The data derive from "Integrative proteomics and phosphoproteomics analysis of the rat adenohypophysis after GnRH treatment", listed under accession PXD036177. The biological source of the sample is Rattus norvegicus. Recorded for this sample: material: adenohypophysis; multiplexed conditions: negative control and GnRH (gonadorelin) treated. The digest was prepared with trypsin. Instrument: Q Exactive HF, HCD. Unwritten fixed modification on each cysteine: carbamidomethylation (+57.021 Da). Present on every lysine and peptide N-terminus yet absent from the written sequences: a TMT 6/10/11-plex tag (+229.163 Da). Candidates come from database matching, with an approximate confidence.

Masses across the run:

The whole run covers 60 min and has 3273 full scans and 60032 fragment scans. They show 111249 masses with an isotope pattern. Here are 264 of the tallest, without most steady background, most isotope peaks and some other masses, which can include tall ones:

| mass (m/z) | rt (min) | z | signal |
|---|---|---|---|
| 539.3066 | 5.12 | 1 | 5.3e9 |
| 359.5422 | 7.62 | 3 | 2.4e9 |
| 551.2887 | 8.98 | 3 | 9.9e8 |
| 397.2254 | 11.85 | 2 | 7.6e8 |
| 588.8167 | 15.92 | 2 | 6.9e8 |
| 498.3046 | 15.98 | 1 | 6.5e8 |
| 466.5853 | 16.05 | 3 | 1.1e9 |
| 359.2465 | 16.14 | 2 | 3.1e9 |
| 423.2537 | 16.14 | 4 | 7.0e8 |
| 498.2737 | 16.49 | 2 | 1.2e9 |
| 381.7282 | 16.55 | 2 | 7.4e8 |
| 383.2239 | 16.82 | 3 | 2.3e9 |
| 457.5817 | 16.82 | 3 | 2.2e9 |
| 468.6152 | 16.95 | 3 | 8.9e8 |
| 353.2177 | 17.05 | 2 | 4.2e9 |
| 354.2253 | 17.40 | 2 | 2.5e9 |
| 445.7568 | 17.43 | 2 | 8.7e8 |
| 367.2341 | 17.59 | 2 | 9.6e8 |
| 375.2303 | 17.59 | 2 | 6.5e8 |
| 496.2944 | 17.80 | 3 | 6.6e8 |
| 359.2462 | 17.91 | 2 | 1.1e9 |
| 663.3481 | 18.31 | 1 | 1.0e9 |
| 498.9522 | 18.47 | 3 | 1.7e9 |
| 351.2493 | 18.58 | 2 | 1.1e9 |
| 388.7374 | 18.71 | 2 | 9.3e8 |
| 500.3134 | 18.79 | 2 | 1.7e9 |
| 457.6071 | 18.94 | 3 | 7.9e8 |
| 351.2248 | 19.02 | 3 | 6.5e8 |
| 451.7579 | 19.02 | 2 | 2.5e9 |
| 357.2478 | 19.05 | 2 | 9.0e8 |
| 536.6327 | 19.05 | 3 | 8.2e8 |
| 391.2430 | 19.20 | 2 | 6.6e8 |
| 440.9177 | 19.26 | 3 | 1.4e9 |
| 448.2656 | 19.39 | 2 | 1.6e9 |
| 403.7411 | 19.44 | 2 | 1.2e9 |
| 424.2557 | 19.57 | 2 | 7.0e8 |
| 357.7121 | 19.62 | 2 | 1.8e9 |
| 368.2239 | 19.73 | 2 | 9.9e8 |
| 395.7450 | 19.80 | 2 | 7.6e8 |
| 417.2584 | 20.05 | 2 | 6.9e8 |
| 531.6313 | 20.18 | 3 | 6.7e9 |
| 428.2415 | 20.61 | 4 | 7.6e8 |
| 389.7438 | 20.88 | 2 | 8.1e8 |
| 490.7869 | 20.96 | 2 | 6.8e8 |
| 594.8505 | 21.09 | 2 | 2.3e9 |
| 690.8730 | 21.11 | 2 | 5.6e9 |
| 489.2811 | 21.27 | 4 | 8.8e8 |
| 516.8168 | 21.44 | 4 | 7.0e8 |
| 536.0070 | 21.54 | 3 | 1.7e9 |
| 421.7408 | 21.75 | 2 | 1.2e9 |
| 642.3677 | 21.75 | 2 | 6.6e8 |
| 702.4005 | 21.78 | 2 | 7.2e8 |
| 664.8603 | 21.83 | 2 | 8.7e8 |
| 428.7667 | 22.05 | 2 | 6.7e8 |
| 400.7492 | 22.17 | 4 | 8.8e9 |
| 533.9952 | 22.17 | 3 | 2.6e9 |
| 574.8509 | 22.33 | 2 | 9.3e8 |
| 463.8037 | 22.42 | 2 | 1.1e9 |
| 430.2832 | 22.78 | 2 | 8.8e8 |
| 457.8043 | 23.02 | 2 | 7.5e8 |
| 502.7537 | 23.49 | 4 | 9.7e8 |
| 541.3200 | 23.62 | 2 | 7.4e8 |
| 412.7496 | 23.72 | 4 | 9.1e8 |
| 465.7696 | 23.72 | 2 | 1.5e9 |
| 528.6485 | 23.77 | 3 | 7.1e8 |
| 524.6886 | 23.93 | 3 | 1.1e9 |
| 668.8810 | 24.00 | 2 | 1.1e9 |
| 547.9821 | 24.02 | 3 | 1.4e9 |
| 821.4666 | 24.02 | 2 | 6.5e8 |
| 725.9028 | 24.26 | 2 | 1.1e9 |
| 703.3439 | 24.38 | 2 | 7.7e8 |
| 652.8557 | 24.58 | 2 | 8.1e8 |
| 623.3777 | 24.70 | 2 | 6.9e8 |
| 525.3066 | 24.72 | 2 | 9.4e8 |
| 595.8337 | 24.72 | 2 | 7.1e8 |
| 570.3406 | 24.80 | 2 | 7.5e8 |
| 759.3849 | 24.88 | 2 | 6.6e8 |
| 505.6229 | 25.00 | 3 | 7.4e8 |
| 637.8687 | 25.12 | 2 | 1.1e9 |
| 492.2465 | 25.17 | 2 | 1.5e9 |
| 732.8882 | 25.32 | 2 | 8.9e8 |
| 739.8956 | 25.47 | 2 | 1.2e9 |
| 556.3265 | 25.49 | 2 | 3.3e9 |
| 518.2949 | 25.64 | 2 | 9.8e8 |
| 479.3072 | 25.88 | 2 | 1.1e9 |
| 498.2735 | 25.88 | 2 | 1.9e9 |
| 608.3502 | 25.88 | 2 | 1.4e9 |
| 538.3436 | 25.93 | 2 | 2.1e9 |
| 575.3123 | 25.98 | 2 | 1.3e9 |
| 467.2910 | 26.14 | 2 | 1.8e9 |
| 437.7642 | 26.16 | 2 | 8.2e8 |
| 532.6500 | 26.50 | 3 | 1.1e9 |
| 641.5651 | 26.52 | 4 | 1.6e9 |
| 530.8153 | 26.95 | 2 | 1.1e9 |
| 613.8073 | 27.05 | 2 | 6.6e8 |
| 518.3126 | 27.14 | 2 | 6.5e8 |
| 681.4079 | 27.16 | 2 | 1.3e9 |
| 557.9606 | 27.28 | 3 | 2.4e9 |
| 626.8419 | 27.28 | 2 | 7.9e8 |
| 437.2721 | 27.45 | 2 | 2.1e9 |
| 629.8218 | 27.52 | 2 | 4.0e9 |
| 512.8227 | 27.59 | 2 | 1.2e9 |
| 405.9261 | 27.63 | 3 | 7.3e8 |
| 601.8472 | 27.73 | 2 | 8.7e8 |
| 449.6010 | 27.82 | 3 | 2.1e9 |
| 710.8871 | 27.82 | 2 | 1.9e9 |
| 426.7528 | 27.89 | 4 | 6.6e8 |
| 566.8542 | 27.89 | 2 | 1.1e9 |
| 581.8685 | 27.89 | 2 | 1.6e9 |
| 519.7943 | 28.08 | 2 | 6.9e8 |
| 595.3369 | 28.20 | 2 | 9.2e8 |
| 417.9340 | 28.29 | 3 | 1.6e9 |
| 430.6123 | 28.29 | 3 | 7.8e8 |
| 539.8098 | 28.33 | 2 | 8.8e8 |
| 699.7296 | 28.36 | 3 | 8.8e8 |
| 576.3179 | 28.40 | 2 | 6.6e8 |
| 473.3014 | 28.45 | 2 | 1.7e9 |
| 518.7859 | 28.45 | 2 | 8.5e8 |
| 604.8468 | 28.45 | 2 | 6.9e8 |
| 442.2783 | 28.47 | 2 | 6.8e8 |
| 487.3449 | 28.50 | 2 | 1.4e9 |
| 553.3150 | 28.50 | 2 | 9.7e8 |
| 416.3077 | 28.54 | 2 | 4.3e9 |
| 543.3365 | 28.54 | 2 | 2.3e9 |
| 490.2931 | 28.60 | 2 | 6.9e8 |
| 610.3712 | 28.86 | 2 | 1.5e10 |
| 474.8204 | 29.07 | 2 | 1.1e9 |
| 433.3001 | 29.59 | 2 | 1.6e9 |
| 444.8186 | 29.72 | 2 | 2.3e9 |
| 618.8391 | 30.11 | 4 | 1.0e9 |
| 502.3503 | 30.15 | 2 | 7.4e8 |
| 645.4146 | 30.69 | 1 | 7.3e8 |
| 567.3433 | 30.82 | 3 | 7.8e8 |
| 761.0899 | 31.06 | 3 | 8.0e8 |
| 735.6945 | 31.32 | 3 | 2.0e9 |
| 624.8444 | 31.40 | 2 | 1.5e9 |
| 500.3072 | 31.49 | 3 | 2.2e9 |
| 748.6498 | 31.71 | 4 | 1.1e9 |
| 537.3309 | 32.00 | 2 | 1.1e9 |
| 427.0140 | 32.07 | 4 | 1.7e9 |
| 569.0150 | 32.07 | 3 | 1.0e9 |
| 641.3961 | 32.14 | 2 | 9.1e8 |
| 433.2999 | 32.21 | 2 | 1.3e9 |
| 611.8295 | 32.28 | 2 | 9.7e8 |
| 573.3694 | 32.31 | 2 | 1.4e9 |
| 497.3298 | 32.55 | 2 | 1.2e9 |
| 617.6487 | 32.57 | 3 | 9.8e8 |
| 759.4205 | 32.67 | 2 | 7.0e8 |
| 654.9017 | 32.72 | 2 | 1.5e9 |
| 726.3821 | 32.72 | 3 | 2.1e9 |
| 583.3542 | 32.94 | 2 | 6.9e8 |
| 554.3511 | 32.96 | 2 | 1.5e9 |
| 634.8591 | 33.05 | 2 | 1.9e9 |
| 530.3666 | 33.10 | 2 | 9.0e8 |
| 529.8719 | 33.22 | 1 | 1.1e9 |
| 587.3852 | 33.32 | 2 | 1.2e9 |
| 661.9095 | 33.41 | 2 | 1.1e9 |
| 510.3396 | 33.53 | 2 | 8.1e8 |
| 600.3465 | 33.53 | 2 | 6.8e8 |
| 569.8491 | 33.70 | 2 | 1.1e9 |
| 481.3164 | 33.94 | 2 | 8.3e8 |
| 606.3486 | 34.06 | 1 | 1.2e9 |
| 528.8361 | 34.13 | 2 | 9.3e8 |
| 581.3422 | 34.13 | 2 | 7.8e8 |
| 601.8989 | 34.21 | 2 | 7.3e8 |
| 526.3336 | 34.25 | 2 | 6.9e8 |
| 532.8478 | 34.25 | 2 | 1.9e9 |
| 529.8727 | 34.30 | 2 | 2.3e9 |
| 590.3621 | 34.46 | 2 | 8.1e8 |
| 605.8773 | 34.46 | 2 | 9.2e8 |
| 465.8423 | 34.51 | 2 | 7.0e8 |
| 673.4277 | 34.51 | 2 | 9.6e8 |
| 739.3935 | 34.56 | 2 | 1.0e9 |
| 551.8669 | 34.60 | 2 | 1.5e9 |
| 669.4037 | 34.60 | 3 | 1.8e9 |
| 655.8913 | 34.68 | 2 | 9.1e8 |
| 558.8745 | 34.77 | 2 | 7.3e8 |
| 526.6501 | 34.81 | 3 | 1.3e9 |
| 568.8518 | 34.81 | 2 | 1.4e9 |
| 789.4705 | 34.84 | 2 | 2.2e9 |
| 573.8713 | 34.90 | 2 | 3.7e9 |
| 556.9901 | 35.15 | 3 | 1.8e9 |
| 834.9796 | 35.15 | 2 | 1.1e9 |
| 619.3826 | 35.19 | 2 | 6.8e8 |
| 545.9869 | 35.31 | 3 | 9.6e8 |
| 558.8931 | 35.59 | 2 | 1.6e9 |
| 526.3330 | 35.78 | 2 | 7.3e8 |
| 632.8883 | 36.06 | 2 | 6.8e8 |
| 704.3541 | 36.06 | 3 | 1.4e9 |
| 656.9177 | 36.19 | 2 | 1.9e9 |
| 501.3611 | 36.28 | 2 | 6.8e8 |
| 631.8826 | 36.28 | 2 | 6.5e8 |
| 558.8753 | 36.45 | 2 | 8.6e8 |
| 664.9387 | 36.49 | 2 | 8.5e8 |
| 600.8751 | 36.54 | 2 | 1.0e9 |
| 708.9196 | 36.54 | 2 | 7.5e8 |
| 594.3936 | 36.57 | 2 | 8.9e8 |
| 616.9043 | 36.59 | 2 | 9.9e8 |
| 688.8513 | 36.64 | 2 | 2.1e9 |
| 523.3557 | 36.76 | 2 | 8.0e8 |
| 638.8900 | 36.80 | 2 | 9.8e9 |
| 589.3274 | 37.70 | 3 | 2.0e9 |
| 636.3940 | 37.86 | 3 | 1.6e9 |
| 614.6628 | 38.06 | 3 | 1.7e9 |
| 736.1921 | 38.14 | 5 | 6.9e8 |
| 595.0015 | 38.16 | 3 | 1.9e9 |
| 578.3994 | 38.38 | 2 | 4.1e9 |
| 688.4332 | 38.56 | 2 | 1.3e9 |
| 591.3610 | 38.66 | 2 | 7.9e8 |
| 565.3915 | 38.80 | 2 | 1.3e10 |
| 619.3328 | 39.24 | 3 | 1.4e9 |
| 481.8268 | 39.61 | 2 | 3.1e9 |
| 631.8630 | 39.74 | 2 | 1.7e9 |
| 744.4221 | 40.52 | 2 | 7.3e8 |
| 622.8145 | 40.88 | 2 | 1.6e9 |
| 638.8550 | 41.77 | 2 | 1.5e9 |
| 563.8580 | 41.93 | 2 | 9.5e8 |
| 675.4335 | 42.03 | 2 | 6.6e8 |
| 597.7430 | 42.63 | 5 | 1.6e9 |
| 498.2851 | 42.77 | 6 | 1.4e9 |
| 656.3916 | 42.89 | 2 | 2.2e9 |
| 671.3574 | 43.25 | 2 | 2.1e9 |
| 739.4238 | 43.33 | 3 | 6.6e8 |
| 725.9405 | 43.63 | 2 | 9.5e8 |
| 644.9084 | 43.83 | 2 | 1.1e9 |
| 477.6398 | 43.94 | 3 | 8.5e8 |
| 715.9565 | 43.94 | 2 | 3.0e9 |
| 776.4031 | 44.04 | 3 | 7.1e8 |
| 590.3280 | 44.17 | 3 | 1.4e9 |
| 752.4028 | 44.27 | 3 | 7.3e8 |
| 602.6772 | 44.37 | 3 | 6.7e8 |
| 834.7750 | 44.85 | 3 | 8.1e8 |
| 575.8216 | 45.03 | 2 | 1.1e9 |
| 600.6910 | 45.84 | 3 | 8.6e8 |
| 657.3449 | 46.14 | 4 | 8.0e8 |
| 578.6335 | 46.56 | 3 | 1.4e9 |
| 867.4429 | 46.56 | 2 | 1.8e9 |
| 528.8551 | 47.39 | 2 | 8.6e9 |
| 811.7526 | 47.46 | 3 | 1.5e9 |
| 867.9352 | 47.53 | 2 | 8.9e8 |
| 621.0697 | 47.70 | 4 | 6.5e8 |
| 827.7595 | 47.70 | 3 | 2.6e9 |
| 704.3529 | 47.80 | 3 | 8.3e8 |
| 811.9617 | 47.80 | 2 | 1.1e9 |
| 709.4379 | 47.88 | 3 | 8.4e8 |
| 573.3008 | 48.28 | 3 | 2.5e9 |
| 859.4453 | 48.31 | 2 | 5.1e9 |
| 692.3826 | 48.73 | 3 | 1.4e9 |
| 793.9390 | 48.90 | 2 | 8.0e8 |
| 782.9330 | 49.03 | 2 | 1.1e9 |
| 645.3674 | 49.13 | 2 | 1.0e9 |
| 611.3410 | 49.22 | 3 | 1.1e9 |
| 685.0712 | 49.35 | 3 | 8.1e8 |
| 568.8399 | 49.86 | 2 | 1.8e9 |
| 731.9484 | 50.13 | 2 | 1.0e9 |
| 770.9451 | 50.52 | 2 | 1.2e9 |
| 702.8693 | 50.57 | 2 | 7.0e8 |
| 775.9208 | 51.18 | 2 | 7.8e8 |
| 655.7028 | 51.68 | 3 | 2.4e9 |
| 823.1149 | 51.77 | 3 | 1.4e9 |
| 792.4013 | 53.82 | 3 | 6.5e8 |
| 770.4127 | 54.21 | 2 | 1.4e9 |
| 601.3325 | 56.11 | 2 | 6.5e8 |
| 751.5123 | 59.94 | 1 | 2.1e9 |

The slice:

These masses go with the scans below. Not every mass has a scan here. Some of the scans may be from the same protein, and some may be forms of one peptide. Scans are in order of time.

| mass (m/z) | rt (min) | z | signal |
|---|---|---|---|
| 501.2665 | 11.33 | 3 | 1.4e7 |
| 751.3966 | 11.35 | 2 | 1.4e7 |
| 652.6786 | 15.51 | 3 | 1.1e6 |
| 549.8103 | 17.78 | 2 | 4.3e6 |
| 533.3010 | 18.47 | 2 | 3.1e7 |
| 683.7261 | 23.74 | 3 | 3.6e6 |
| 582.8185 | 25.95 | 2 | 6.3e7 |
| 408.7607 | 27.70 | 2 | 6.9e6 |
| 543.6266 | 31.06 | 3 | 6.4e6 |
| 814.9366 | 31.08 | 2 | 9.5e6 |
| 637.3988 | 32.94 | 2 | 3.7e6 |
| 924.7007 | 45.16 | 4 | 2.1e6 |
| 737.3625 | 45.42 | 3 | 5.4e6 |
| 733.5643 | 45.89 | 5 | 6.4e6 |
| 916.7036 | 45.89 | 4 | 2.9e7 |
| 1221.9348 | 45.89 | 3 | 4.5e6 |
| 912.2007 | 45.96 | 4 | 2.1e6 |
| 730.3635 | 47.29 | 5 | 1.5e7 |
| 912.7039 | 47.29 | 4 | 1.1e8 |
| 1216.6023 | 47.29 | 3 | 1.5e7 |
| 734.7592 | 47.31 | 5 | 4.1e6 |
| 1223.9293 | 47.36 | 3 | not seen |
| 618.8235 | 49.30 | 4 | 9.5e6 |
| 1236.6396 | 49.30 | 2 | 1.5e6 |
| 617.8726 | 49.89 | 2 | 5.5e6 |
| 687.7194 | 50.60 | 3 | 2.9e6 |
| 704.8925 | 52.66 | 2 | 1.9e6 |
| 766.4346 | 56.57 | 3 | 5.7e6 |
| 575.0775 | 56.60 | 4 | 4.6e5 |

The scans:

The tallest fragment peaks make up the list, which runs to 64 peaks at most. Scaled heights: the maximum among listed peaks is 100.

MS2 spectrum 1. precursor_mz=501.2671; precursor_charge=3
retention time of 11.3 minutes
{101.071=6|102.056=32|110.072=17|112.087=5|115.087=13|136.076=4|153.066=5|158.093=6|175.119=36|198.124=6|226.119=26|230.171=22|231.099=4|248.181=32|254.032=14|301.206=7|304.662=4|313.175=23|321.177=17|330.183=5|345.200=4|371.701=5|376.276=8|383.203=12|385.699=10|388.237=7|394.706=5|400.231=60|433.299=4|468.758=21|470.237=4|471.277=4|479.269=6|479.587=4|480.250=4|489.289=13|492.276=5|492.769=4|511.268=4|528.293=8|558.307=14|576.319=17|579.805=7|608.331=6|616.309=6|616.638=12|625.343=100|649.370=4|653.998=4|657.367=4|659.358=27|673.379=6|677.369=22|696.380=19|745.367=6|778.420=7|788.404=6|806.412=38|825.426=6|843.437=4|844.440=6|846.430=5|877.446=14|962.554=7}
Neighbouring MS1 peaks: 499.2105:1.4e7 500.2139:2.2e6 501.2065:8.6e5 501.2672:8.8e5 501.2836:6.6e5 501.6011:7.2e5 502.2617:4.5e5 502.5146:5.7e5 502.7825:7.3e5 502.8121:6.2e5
Assignment: ASTSTEAPQPQR (confident)
From: Lipopolysaccharide-responsive and beige-like anchor protein (Lrba, A0A0G2JYR4)
Interpreted peaks: 625.343 is y5, 400.231 is y3, 806.412 is b6, 175.119 is y1, 102.056 is imm. E, 659.358 is b5-H2O, 226.119 is internal PQ, 313.175 is y5++, 230.171 is cleaved tag, 677.369 is b5, 696.380 is y6, 576.319 is b4, 558.307 is b4-H2O, 877.446 is b7, 489.289 is b3, 383.203 is y3-NH3, 528.293 is y4, 388.237 is b2, 778.420 is a6, 301.206 is b1, 101.071 is imm. Q, 825.426 is y7, 198.124 is internal PQ-CO, 158.093 is y1-NH3, 788.404 is b6-H2O, 112.087 is imm. R-NH3, 649.370 is a5, 231.099 is internal TE, 511.268 is y4-NH3, 304.662 is y5-NH3++, 471.277 is b3-H2O

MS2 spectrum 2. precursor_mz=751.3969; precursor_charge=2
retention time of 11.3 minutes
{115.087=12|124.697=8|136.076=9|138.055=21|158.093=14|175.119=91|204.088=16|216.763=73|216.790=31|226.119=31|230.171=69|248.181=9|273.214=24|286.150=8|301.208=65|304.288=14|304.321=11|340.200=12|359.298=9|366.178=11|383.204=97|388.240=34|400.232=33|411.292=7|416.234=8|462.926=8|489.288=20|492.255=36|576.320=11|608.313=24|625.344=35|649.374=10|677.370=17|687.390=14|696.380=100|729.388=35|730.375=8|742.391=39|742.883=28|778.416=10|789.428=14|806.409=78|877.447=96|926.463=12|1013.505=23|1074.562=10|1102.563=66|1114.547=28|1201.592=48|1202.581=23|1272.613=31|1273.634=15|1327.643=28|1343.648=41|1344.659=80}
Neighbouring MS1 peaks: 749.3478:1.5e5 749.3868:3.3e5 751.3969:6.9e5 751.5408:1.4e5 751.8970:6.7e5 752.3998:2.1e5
Same neutral mass as scan 1, at another charge and at about the same time. Recurring here: scan 1's b4, b5, b6, b7, y1, y3, y5 and y6.
Assignment: ASTSTEAPQPQR (confident)
From: Lipopolysaccharide-responsive and beige-like anchor protein (Lrba, A0A0G2JYR4)
Interpreted peaks: 696.380 is y6, 383.204 is y3-NH3, 877.447 is b7, 175.119 is y1, 806.409 is b6, 230.171 is cleaved tag, 1102.563 is b9, 301.208 is b1, 1201.592 is y11, 742.391 is prec-H2O++, 625.344 is y5, 388.240 is b2, 400.232 is y3, 226.119 is internal PQ, 1114.547 is y10, 742.883 is prec-NH3++, 273.214 is a1, 608.313 is y5-NH3, 1013.505 is y9, 489.288 is b3, 677.370 is b5, 158.093 is y1-NH3, 926.463 is y8, 576.320 is b4, 1074.562 is a9, 649.374 is a5, 778.416 is a6, 286.150 is y2-NH3

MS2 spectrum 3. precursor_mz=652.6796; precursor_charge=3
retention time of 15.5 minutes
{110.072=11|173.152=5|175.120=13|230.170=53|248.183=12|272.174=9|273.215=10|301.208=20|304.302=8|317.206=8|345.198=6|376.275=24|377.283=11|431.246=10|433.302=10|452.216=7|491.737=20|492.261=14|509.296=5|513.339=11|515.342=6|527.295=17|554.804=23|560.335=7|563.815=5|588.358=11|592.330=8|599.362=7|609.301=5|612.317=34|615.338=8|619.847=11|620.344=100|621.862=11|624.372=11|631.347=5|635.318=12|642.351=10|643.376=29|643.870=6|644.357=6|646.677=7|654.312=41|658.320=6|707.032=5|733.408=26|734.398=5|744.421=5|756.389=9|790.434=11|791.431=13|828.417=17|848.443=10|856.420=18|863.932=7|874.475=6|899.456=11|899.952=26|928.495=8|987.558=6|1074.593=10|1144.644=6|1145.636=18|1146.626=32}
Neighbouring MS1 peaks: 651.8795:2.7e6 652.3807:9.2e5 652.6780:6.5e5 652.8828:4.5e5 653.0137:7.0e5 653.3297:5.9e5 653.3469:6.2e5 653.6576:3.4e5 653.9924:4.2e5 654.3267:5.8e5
Assignment: APSRPPTGDDGGGEGK (probable)
From: Lipopolysaccharide-responsive and beige-like anchor protein (Lrba, A0A0G2JYR4)
Interpreted peaks: 230.170 is cleaved tag, 612.317 is b10++, 733.408 is y6, 376.275 is y1, 554.804 is b9++, 301.208 is b1, 828.417 is y15++, 624.372 is b4-NH3, 848.443 is y7, 433.302 is y2, 273.215 is a1, 646.677 is prec-H2O+++, 658.320 is y12++

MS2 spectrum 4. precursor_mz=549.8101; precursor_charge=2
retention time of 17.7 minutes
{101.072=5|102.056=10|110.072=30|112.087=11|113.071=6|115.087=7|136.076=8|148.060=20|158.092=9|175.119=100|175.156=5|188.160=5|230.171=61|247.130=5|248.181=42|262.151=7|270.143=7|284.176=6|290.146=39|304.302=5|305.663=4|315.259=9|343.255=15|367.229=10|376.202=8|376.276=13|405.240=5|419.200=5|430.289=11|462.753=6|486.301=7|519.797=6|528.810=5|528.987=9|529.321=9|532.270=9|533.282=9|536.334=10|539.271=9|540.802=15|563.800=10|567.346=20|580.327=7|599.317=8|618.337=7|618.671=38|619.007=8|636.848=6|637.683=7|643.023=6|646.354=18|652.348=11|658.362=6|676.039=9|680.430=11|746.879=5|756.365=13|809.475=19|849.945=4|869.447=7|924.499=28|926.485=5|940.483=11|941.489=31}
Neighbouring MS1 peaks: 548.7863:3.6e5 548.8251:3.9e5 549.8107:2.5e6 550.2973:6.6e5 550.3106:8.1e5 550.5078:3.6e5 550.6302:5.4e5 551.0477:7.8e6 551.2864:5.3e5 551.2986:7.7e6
Assignment: LSHLEDR (possible)
From: Elastin microfibril interfacer 1 (Emilin1, A0A8I6AGS7), if the peptide is right
Interpreted peaks: 175.119 is y1, 230.171 is cleaved tag, 290.146 is y2, 110.072 is imm. H, 924.499 is b6, 567.346 is b3, 809.475 is b5, 540.802 is prec-H2O++, 343.255 is b1, 756.365 is y6, 680.430 is b4, 112.087 is imm. R-NH3, 430.289 is b2, 102.056 is imm. E, 315.259 is a1, 532.270 is y4, 158.092 is y1-NH3, 462.753 is b6++, 405.240 is b5++

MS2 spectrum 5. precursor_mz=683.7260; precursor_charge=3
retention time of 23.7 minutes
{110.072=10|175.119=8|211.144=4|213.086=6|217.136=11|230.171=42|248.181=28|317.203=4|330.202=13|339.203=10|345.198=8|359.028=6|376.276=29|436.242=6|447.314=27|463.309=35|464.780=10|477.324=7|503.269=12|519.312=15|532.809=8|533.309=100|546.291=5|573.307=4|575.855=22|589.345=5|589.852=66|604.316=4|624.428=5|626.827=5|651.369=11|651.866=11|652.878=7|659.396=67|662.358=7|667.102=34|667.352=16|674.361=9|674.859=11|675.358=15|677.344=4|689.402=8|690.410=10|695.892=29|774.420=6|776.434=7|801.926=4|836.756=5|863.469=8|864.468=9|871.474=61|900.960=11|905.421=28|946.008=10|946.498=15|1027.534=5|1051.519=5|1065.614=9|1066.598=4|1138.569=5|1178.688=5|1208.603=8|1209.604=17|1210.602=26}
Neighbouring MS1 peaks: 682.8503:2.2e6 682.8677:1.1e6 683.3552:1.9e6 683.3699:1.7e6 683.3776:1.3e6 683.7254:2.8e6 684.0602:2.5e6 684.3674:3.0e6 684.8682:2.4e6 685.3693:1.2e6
Assignment: DKPEHIPDPDAK (confident)
From: Calreticulin (Calr, P18418)
Interpreted peaks: 533.309 is b5++, 659.396 is y4, 589.852 is b6++, 871.474 is y6, 230.171 is cleaved tag, 695.892 is b8++, 376.276 is y1, 447.314 is y2, 675.358 is y10++ 2nd isotope, 330.202 is y4++, 674.859 is y10++ isotope, 110.072 is imm. H, 464.780 is b4++, 1065.614 is b5, 674.361 is y10++, 345.198 is b1, 213.086 is internal PD, 436.242 is y6++, 774.420 is y5, 1178.688 is b6, 211.144 is internal IP, 317.203 is a1, 801.926 is b10++

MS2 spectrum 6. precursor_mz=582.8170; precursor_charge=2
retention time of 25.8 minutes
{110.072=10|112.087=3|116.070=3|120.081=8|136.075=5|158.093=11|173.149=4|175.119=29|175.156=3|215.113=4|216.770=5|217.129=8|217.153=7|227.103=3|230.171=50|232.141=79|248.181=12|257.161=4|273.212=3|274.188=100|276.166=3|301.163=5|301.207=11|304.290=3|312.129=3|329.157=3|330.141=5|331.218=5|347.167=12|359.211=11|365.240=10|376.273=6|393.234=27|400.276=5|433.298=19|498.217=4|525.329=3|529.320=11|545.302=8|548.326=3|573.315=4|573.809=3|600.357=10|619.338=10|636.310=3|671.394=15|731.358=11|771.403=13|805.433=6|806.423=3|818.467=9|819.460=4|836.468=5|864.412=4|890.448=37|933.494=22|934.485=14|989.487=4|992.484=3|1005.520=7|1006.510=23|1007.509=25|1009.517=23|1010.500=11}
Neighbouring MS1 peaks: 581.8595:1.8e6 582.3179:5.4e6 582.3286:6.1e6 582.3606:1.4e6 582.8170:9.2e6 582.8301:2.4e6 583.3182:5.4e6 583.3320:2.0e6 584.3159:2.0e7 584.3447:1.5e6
Assignment: AVEAAFN[Deamidated]GR (confident)
From: Elastin microfibril interfacer 1 (Emilin1, A0A8I6AGS7)
Interpreted peaks: 232.141 is y2, 230.171 is cleaved tag, 175.119 is y1, 933.494 is b7, 671.394 is b5, 347.167 is y3, 529.320 is b3, 158.093 is y1-NH3, 301.207 is b1, 600.357 is b4, 818.467 is b6, 120.081 is imm. F, 400.276 is b2, 330.141 is y3-NH3, 215.113 is y2-NH3, 112.087 is imm. R-NH3, 573.809 is prec-H2O++, 329.157 is y3-H2O, 273.212 is a1, 636.310 is y6

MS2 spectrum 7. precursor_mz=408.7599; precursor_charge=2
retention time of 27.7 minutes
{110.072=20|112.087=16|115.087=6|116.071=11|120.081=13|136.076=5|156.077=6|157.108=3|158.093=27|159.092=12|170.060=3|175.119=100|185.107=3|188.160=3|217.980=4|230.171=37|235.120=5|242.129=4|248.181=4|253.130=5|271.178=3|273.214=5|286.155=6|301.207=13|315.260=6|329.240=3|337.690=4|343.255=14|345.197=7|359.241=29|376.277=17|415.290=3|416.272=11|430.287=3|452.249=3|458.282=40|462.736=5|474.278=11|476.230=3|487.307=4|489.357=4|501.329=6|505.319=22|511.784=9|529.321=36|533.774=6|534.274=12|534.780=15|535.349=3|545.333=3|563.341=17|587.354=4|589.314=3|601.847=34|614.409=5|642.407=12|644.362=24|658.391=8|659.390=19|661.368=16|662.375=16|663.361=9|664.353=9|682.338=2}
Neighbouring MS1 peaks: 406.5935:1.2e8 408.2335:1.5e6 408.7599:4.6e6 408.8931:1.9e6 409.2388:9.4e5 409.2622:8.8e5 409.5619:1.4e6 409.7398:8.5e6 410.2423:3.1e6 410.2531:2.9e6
Assignment: unidentified

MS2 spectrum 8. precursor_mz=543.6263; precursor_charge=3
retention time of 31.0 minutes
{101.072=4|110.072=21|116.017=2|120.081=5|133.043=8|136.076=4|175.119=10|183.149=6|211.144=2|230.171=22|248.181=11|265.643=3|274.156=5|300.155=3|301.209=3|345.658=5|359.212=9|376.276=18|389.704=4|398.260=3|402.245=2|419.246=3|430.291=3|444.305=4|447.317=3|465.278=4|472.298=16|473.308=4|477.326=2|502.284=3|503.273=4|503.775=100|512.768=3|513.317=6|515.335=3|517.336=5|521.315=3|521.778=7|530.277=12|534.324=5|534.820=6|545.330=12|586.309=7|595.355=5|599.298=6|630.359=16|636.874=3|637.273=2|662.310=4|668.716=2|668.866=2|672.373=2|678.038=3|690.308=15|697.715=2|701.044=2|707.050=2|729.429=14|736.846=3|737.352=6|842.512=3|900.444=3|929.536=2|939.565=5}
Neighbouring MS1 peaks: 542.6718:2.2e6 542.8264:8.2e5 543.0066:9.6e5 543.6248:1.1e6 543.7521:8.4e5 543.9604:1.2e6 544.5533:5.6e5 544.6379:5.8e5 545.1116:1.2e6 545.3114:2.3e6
Assignment: DGQCPLVVEQVR (confident)
From: Leucine rich repeat containing 47 (Lrrc47, F1LT49)
Interpreted peaks: 230.171 is cleaved tag, 630.359 is y5, 690.308 is b4, 729.429 is y6, 530.277 is b3, 175.119 is y1, 133.043 is imm. C(cam), 939.565 is y8, 662.310 is a4, 101.072 is imm. Q, 502.284 is a3, 900.444 is b6, 842.512 is y7, 402.245 is y3

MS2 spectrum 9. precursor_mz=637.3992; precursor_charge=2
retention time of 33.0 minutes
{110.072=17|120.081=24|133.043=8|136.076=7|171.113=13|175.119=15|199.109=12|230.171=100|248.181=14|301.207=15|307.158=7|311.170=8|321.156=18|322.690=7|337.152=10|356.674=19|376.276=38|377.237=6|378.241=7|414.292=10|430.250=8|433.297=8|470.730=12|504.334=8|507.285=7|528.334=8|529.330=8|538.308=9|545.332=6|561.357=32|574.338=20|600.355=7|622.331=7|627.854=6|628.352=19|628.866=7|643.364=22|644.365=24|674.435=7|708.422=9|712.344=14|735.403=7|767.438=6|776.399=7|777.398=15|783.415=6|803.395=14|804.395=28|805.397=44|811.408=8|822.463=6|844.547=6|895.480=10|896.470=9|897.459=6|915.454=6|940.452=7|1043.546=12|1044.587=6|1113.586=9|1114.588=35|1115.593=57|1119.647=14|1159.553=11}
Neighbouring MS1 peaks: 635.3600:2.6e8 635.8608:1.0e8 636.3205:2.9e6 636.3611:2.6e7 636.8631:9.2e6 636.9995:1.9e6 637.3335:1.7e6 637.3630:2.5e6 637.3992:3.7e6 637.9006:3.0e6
Assignment: AEGLLQGK (probable)
From: Poly [ADP-ribose] polymerase (Parp2, A0ABK0L6J2)
Interpreted peaks: 230.171 is cleaved tag, 376.276 is y1, 561.357 is y3, 301.207 is b1, 430.250 is b2, 433.297 is y2, 600.355 is b4, 674.435 is y4, 844.547 is y6

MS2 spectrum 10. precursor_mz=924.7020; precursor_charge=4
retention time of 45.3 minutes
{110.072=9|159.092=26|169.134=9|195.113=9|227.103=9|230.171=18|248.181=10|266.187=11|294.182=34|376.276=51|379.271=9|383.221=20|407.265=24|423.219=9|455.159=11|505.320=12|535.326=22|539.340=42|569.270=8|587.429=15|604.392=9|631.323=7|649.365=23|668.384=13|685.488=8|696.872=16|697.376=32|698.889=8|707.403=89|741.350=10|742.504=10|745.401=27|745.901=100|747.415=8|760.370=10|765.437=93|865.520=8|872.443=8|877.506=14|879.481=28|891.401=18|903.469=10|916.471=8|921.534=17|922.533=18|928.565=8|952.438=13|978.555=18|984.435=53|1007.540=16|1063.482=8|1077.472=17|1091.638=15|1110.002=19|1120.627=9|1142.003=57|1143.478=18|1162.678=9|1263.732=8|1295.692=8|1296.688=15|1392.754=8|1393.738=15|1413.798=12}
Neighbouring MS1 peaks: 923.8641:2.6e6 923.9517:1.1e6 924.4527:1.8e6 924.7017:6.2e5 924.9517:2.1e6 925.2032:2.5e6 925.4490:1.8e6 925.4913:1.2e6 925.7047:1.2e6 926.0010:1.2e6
Assignment: KPEDW[Dioxidation]DEEM[Oxidation]DGEWEPPVIQNPEYK (probable)
From: Calreticulin (Calr, P18418)
Interpreted peaks: 765.437 is y4, 707.403 is y10++, 1142.003 is b14++, 984.435 is b12++, 376.276 is y1, 539.340 is y2, 294.182 is internal PPV, 879.481 is y5, 159.092 is imm. W, 407.265 is b3++, 649.365 is internal PPVIQN, 535.326 is internal PPVIQ, 383.221 is y4++, 230.171 is cleaved tag, 891.401 is b10++, 1077.472 is b13++, 1007.540 is y6, 587.429 is b1, 668.384 is y3, 1413.798 is y10, 760.370 is b8++, 195.113 is internal PP, 227.103 is internal PE, 1120.627 is y7, 698.889 is y10-NH3++, 631.323 is b6++

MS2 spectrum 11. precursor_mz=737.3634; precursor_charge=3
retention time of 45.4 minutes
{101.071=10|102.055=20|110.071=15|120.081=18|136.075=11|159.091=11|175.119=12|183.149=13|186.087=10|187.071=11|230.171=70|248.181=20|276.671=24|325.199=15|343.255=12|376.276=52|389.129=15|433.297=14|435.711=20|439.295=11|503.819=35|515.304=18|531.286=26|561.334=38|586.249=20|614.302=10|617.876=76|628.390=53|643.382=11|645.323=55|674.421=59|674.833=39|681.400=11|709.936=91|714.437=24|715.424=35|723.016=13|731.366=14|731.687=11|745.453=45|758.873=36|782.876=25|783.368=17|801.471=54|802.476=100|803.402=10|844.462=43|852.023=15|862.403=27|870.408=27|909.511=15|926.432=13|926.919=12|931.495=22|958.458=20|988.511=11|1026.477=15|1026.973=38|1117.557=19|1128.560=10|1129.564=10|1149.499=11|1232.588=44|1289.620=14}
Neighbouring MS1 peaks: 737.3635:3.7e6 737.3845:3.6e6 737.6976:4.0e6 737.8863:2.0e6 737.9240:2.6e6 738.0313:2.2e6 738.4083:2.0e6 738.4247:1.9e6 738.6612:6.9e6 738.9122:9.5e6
Assignment: no confident match

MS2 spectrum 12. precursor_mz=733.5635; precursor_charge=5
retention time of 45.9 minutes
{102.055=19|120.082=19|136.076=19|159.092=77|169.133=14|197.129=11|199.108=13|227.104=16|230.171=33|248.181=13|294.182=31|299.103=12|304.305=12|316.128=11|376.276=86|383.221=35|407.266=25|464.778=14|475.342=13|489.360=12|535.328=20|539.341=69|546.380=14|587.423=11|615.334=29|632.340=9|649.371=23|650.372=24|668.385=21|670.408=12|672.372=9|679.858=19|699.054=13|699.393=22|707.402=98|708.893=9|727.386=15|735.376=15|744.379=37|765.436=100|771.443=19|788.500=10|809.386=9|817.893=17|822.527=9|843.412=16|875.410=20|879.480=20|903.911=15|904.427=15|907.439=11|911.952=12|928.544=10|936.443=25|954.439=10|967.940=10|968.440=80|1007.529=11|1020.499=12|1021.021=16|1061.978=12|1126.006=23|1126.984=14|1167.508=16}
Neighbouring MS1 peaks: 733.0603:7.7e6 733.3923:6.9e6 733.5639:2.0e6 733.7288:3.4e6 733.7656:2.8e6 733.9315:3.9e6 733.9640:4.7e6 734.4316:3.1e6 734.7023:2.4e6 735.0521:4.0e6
Against scan 10, the neutral mass is about 32.00 Da lighter. Recurring here: that scan's y1, y2, y3, y4, y4++, y5, y6 and y10++. Moved by the same mass, divided by the ion's charge: scan 10's b6++ to 615.334, b8++ to 744.379, b10++ to 875.410, b12++ to 968.440, b14++ to 1126.006.
Assignment: KPEDWDEEM[Oxidation]DGEWEPPVIQNPEYK (confident)
From: Calreticulin (Calr, P18418)
Interpreted peaks: 765.436 is y4, 707.402 is y10++, 376.276 is y1, 968.440 is b12++, 159.092 is imm. W, 539.341 is y2, 744.379 is b8++, 383.221 is y4++, 230.171 is cleaved tag, 294.182 is internal PPV, 615.334 is b6++, 407.266 is b3++, 650.372 is y3-H2O, 649.371 is internal PPVIQN, 1126.006 is b14++, 668.385 is y3, 875.410 is b10++, 535.328 is internal PPVIQ, 879.480 is y5, 102.055 is imm. E, 136.076 is imm. Y, 679.858 is b7++, 817.893 is b9++, 227.104 is internal PE, 735.376 is b8-H2O++, 903.911 is b11++, 169.133 is internal PV-CO, 464.778 is b4++, 199.108 is internal PE-CO, 587.423 is b1, 197.129 is internal PV, 1007.529 is y6, 316.128 is internal EW, 928.544 is b4, 809.386 is b9-NH3++

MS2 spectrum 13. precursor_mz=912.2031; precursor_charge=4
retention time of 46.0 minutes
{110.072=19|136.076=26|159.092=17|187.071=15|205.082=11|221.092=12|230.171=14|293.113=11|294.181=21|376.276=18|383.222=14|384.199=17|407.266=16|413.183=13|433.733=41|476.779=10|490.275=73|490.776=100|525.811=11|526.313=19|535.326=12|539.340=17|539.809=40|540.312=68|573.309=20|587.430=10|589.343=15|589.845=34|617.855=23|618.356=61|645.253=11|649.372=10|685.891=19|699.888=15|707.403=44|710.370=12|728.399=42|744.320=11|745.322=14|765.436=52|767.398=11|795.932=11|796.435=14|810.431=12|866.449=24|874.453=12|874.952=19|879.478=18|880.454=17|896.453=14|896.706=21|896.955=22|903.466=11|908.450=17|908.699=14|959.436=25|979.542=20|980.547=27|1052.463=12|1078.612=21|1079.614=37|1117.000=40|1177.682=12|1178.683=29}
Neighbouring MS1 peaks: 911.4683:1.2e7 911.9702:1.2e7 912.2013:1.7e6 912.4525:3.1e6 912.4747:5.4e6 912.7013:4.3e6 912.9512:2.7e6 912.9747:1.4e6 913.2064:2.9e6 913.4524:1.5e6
Assignment: KPED[Dehydrated]WDEEM[Oxidation]DGEWEPPVIQNPEYK (unlikely); alternatively KPEDWDEEM[Oxidation]D[Dehydrated]GEWEPPVIQNPEYK (unlikely); alternatively KPEDWD[Dehydrated]EEM[Oxidation]DGEWEPPVIQNPEYK (unlikely); alternatively KPEDWDEEM[Oxidation]DGE[Dehydrated]WEPPVIQNPEYK (unlikely)
Positional isomers that this scan does not fully resolve.
From: Calreticulin (Calr, P18418), if the peptide is right
Interpreted peaks (first sequence): 765.436 is y4, 707.403 is y10++, 539.809 is b5-H2O++, 1117.000 is b14++, 136.076 is imm. Y, 959.436 is b12++, 1078.612 is b5-H2O, 294.181 is internal PPV, 376.276 is y1, 879.478 is y5, 539.340 is y2, 159.092 is imm. W, 407.266 is b3++, 230.171 is cleaved tag, 383.222 is y4++, 413.183 is internal WEP, 535.326 is internal PPVIQ, 587.430 is b1, 649.372 is internal PPVIQN

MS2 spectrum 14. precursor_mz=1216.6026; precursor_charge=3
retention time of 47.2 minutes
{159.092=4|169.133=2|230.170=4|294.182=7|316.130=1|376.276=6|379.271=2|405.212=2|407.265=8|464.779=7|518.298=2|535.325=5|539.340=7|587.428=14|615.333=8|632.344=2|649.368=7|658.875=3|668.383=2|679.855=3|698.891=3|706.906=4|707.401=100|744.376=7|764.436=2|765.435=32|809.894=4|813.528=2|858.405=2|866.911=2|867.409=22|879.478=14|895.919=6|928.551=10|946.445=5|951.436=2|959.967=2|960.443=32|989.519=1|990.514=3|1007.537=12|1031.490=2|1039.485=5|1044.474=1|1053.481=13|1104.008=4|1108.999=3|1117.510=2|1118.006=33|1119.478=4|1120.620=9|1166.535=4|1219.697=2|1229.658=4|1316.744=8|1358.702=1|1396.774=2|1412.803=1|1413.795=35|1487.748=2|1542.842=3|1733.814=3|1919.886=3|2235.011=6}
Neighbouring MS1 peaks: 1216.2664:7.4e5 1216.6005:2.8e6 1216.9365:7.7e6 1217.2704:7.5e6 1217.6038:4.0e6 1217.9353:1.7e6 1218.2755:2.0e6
Against scan 12, the neutral mass is about 16.00 Da lighter. Recurring here: that scan's b8++, y1, y2, y3, y4, y5, y6 and y10++. Moved by the same mass, divided by the ion's charge: that scan's b9++ to 809.894, b10++ to 867.409, b11++ to 895.919, b12++ to 960.443, b14++ to 1118.006.
Assignment: KPEDWDEEMDGEWEPPVIQNPEYK (confident)
From: Calreticulin (Calr, P18418)
Interpreted peaks: 707.401 is y10++, 1413.795 is y10, 1118.006 is b14++, 765.435 is y4, 960.443 is b12++, 867.409 is b10++, 879.478 is y5, 587.428 is b1, 1053.481 is b13++, 1007.537 is y6, 928.551 is b4, 1120.620 is y7, 1316.744 is y9, 407.265 is b3++, 615.333 is b6++, 464.779 is b4++, 744.376 is b8++, 294.182 is internal PPV, 539.340 is y2, 649.368 is internal PPVIQN, 376.276 is y1, 895.919 is b11++, 2235.011 is b14, 535.325 is internal PPVIQ, 809.894 is b9++, 1166.535 is b15++, 230.170 is cleaved tag, 1229.658 is b6, 159.092 is imm. W, 1542.842 is y11, 990.514 is y6-NH3, 658.875 is y9++, 679.855 is b7++, 698.891 is y10-NH3++, 1108.999 is b14-H2O++, 1919.886 is b12, 1733.814 is b10, 951.436 is b12-H2O++, 1487.748 is b8, 813.528 is b3, 1396.774 is y10-NH3, 668.383 is y3, 858.405 is b10-H2O++, 1219.697 is y8, 1358.702 is b7, 989.519 is y6-H2O, 316.130 is internal EW, 1044.474 is b13-H2O++

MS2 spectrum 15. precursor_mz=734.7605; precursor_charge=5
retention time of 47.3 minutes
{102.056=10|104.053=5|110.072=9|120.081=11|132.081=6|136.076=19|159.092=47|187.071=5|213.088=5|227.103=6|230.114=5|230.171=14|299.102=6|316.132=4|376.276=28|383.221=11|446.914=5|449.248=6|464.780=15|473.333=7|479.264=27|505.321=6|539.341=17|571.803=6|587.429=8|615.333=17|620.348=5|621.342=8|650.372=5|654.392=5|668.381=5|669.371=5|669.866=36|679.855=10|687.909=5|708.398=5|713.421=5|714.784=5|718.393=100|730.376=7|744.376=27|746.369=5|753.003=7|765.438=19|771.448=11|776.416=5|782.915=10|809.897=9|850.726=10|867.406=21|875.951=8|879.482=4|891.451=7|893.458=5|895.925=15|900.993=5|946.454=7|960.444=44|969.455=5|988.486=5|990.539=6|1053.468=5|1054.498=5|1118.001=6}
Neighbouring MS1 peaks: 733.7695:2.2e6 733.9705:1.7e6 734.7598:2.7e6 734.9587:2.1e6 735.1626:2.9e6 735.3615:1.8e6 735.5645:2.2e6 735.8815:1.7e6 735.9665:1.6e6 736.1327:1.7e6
Assignment: not identified

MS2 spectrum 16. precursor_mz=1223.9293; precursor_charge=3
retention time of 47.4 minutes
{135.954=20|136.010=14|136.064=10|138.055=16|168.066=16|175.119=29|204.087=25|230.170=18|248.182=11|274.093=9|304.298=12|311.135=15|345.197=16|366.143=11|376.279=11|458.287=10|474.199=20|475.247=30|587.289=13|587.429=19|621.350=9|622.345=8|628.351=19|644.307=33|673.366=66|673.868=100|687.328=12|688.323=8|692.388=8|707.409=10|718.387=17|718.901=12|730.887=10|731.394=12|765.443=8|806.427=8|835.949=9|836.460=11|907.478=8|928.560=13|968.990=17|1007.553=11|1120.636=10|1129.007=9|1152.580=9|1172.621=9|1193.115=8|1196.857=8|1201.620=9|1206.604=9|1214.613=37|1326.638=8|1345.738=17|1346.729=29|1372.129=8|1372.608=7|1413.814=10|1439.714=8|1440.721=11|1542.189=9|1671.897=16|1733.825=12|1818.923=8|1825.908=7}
Assignment: KPEDWDEEMDGEWEPPVIQNPEYK with a sodium ion in place of a proton (+21.982 Da) (unlocalised) (possible)
From: Calreticulin (Calr, P18418), if the peptide is right
Interpreted peaks: 587.429 is b1, 230.170 is cleaved tag, 968.990 is y14++, 928.560 is b4, 1733.825 is b10, 1007.553 is y6, 376.279 is y1, 707.409 is y10++, 1413.814 is y10, 1120.636 is y7, 1542.189 is y23++, 1129.007 is b14++, 765.443 is y4

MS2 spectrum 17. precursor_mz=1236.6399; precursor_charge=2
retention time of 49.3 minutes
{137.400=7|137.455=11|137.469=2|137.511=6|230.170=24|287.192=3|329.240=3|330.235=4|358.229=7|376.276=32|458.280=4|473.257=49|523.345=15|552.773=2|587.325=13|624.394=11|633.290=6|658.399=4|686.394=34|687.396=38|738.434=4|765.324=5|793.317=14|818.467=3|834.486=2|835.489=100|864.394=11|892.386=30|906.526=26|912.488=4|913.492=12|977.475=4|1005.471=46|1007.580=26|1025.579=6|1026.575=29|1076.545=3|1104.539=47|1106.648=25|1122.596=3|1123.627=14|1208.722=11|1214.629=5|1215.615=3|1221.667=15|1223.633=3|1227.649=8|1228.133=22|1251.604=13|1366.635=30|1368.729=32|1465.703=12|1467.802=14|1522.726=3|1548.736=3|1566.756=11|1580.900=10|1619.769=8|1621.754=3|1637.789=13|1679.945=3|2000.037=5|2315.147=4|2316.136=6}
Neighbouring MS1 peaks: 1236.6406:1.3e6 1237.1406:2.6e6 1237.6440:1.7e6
Assignment: GADCCVLVFDVTAPNTFK (confident)
From: Ras-related protein Rab-7a (Rab7a, P09527)
Interpreted peaks: 835.489 is y5, 473.257 is b3, 1104.539 is b8, 1005.471 is b7, 1368.729 is y10, 376.276 is y1, 892.386 is b6, 1366.635 is b10, 906.526 is y6, 1007.580 is y7, 1106.648 is y8, 230.170 is cleaved tag, 1228.133 is prec-NH3++, 523.345 is y2, 1221.667 is y9, 1467.802 is y11, 793.317 is b5, 1637.789 is b13, 1251.604 is b9, 1465.703 is b11, 624.394 is y3, 1566.756 is b12, 864.394 is a6, 1580.900 is y12, 1619.769 is b13-H2O, 358.229 is b2, 633.290 is b4, 765.324 is a5, 2000.037 is y15, 977.475 is a7, 738.434 is y4, 330.235 is a2, 1076.545 is a8, 1548.736 is b12-H2O, 287.192 is b1, 1679.945 is y13, 818.467 is y5-NH3

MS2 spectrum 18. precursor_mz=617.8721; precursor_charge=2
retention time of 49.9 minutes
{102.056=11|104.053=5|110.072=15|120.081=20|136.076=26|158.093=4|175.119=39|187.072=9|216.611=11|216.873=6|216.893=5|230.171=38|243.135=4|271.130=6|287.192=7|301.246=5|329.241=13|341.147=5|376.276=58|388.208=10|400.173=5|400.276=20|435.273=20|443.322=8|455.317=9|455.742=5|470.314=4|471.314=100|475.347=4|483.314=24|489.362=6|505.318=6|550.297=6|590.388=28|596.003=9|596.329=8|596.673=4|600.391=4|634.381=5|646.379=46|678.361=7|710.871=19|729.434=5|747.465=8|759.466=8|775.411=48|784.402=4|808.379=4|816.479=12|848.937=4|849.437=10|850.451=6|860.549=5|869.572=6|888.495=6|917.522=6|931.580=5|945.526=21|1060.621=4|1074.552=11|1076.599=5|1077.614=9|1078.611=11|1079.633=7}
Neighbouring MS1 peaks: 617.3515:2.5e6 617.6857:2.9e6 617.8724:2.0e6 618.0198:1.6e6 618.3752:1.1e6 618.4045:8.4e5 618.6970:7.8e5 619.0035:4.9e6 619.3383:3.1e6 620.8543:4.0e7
Assignment: GLFSLLAER (probable)
From: Lipopolysaccharide-responsive and beige-like anchor protein (Lrba, A0A0G2JYR4)
Interpreted peaks: 175.119 is y1, 230.171 is cleaved tag, 120.081 is imm. F, 400.276 is b2, 102.056 is imm. E, 747.465 is b5, 287.192 is b1, 931.580 is b7, 860.549 is b6, 634.381 is b4, 1060.621 is b8, 158.093 is y1-NH3

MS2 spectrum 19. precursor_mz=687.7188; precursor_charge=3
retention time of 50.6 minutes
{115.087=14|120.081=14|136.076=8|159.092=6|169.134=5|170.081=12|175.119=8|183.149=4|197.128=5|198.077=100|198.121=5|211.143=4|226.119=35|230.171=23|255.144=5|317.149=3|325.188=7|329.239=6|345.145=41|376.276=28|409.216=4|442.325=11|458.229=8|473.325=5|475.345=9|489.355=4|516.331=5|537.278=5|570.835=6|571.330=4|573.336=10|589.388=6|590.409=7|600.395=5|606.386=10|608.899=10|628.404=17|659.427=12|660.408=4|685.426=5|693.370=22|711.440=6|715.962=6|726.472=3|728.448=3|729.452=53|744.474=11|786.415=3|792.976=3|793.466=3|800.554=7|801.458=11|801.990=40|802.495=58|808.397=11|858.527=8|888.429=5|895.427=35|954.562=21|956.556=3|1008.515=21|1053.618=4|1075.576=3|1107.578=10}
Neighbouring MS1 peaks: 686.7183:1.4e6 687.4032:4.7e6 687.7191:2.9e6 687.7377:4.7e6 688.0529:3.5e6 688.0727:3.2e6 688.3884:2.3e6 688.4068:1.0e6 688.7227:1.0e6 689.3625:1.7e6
Assignment: VLWTPQVLSN[Deamidated]GVQFSR (confident)
From: Galactose mutarotase (Galm, Q66HG4)
Interpreted peaks: 729.452 is b4, 895.427 is y8, 230.171 is cleaved tag, 693.370 is y6, 1008.515 is y9, 954.562 is b6, 628.404 is b3, 120.081 is imm. F, 442.325 is b2, 808.397 is y7, 1107.578 is y10, 175.119 is y1, 325.188 is internal PQV, 711.440 is b4-H2O, 329.239 is b1, 159.092 is imm. W, 537.278 is y4, 1053.618 is b7, 409.216 is y3

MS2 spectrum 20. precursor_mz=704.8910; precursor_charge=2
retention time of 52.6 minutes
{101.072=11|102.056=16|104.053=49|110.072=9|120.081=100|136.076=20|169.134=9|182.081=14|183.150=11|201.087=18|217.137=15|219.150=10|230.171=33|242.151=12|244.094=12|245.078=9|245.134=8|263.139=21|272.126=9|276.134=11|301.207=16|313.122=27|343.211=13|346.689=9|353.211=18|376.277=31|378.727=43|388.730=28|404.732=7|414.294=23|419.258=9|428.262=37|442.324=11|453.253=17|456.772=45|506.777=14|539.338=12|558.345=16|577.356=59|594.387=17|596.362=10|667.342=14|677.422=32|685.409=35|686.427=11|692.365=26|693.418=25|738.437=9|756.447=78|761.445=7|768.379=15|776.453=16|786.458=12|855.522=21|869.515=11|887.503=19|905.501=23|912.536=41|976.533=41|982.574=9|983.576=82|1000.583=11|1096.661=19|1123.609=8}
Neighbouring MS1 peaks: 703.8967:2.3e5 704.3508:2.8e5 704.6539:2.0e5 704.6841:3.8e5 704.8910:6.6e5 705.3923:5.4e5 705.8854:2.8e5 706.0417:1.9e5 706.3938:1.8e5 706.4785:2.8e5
Assignment: VLNEAVGALMY (confident)
From: C-terminal-binding protein 1 (Ctbp1, Q9Z2F5)
Interpreted peaks: 983.576 is b8, 756.447 is b5, 104.053 is imm. M, 912.536 is b7, 685.409 is b4, 230.171 is cleaved tag, 313.122 is y2, 855.522 is b6, 136.076 is imm. Y, 1096.661 is b9, 102.056 is imm. E, 182.081 is y1, 539.338 is b3-NH3, 242.151 is internal GAL, 442.324 is b2, 738.437 is b5-H2O

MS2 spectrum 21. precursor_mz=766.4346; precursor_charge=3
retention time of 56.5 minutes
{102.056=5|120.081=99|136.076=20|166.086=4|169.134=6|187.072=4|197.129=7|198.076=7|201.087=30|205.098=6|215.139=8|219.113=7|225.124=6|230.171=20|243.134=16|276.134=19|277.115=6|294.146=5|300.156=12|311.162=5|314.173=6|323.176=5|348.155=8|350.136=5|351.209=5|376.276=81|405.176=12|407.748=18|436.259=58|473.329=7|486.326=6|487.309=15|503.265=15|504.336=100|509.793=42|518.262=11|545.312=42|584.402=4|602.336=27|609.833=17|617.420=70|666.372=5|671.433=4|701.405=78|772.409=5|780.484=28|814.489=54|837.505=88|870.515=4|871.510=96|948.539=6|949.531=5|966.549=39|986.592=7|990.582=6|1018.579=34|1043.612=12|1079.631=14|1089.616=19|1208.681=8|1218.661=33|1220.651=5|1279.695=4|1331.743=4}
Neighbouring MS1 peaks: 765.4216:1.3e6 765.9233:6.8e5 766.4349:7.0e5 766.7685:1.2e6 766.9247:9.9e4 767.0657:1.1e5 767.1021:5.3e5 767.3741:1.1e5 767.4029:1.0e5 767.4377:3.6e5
Assignment: ASDVVLGFAELEGYLQK (confident)
From: Galactose mutarotase (Galm, Q66HG4)
Interpreted peaks: 504.336 is y2, 120.081 is imm. F, 871.510 is b7, 837.505 is y5, 376.276 is y1, 701.405 is b5, 617.420 is y3, 814.489 is b6, 966.549 is y6, 1018.579 is b8, 1218.661 is b10, 201.087 is internal AE, 780.484 is y4, 602.336 is b4, 230.171 is cleaved tag, 136.076 is imm. Y, 1089.616 is b9, 276.134 is internal GFA, 243.134 is internal EL, 503.265 is b3, 487.309 is y2-NH3, 1079.631 is y7, 405.176 is internal GFAE, 300.156 is internal LEG, 348.155 is internal FAE, 1208.681 is y8, 215.139 is internal EL-CO, 219.113 is internal FA, 948.539 is y6-H2O, 225.124 is internal EL-H2O, 990.582 is a8, 314.173 is internal DVV, 486.326 is y2-H2O, 205.098 is internal GF, 102.056 is imm. E, 350.136 is internal EGY, 1331.743 is b11, 187.072 is internal EG

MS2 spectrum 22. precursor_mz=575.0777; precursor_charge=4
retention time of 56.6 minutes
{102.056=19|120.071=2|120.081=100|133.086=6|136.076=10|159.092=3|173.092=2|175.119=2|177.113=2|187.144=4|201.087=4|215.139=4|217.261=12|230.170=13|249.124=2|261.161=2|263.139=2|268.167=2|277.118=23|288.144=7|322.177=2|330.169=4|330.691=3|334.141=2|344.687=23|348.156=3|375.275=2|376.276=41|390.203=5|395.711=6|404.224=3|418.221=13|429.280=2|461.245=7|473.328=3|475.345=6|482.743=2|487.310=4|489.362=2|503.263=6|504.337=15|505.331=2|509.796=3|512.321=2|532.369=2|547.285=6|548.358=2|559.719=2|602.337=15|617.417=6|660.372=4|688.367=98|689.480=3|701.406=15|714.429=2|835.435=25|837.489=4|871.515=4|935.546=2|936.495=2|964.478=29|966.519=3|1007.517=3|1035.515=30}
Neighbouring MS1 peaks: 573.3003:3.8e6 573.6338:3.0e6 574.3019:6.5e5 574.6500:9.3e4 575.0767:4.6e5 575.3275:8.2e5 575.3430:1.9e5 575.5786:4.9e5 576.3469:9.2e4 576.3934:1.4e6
Same neutral mass as scan 21, at another charge and at about the same time. The peaks in common include that scan's b3, b4, b5, b7, y1, y2, y3 and y5.
Assignment: ASDVVLGFAELEGYLQK (confident)
From: Galactose mutarotase (Galm, Q66HG4)
Interpreted peaks: 120.081 is imm. F, 376.276 is y1, 102.056 is imm. E, 701.406 is b5, 602.337 is b4, 504.337 is y2, 230.170 is cleaved tag, 136.076 is imm. Y, 503.263 is b3, 617.417 is y3, 837.489 is y5, 871.515 is b7, 487.310 is y2-NH3, 348.156 is internal FAE

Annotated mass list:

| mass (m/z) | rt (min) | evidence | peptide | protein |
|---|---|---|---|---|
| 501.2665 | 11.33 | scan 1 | ASTSTEAPQPQR | Lrba |
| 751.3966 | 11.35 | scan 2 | ASTSTEAPQPQR | Lrba |
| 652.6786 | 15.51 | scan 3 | APSRPPTGDDGGGEGK | Lrba |
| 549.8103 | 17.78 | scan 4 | LSHLEDR (uncertain) | Emilin1, if the peptide is right |
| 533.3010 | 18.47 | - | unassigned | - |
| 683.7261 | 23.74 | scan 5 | DKPEHIPDPDAK | Calr |
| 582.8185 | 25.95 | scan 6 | AVEAAFN[Deamidated]GR | Emilin1 |
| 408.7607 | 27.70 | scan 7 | unassigned | - |
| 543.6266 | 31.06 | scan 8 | DGQCPLVVEQVR | Lrrc47 |
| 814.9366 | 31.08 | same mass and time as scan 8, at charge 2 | DGQCPLVVEQVR | Lrrc47 |
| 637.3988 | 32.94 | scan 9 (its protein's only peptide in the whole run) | AEGLLQGK | Parp2 (rests on one peptide) |
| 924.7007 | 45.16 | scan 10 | KPEDW[Dioxidation]DEEM[Oxidation]DGEWEPPVIQNPEYK | Calr |
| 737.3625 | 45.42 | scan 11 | unassigned | - |
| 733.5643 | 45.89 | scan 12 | KPEDWDEEM[Oxidation]DGEWEPPVIQNPEYK | Calr |
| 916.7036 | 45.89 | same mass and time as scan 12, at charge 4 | KPEDWDEEM[Oxidation]DGEWEPPVIQNPEYK | Calr |
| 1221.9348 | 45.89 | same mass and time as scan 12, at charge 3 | KPEDWDEEM[Oxidation]DGEWEPPVIQNPEYK | Calr |
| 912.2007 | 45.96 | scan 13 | KPED[Dehydrated]WDEEM[Oxidation]DGEWEPPVIQNPEYK (only a guess) | Calr, if the peptide is right |
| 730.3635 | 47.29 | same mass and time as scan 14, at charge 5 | KPEDWDEEMDGEWEPPVIQNPEYK | Calr |
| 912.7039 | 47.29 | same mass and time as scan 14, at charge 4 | KPEDWDEEMDGEWEPPVIQNPEYK | Calr |
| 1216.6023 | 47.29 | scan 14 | KPEDWDEEMDGEWEPPVIQNPEYK | Calr |
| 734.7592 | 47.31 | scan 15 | unassigned | - |
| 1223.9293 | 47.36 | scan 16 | KPEDWDEEMDGEWEPPVIQNPEYK with a sodium ion in place of a proton (+21.982 Da) (unlocalised) (only a guess) | Calr, if the peptide is right |
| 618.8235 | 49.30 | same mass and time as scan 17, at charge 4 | GADCCVLVFDVTAPNTFK | Rab7a |
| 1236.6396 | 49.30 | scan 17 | GADCCVLVFDVTAPNTFK | Rab7a |
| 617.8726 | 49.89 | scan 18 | GLFSLLAER | Lrba |
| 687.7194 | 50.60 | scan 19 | VLWTPQVLSN[Deamidated]GVQFSR | Galm |
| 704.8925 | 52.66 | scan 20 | VLNEAVGALMY | Ctbp1 |
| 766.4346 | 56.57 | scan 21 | ASDVVLGFAELEGYLQK | Galm |
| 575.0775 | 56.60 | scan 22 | ASDVVLGFAELEGYLQK | Galm |

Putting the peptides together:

- Scans 1, 2, 3 and 18: 3 peptides of Lipopolysaccharide-responsive and beige-like anchor protein (Lrba, A0A0G2JYR4). These scans cover residues 8-23, 763-771 and 1281-1292 of its 2883 residues.
- Scans 5, 10, 12 and 14: 2 peptides of Calreticulin (Calr, P18418). These scans cover residues 237-272 of its 416 residues. Scans 13 and 16 may belong here too.
- Scans 19, 21 and 22: 2 peptides of Galactose mutarotase (Galm, Q66HG4). These scans cover residues 52-68 and 116-131 of its 342 residues.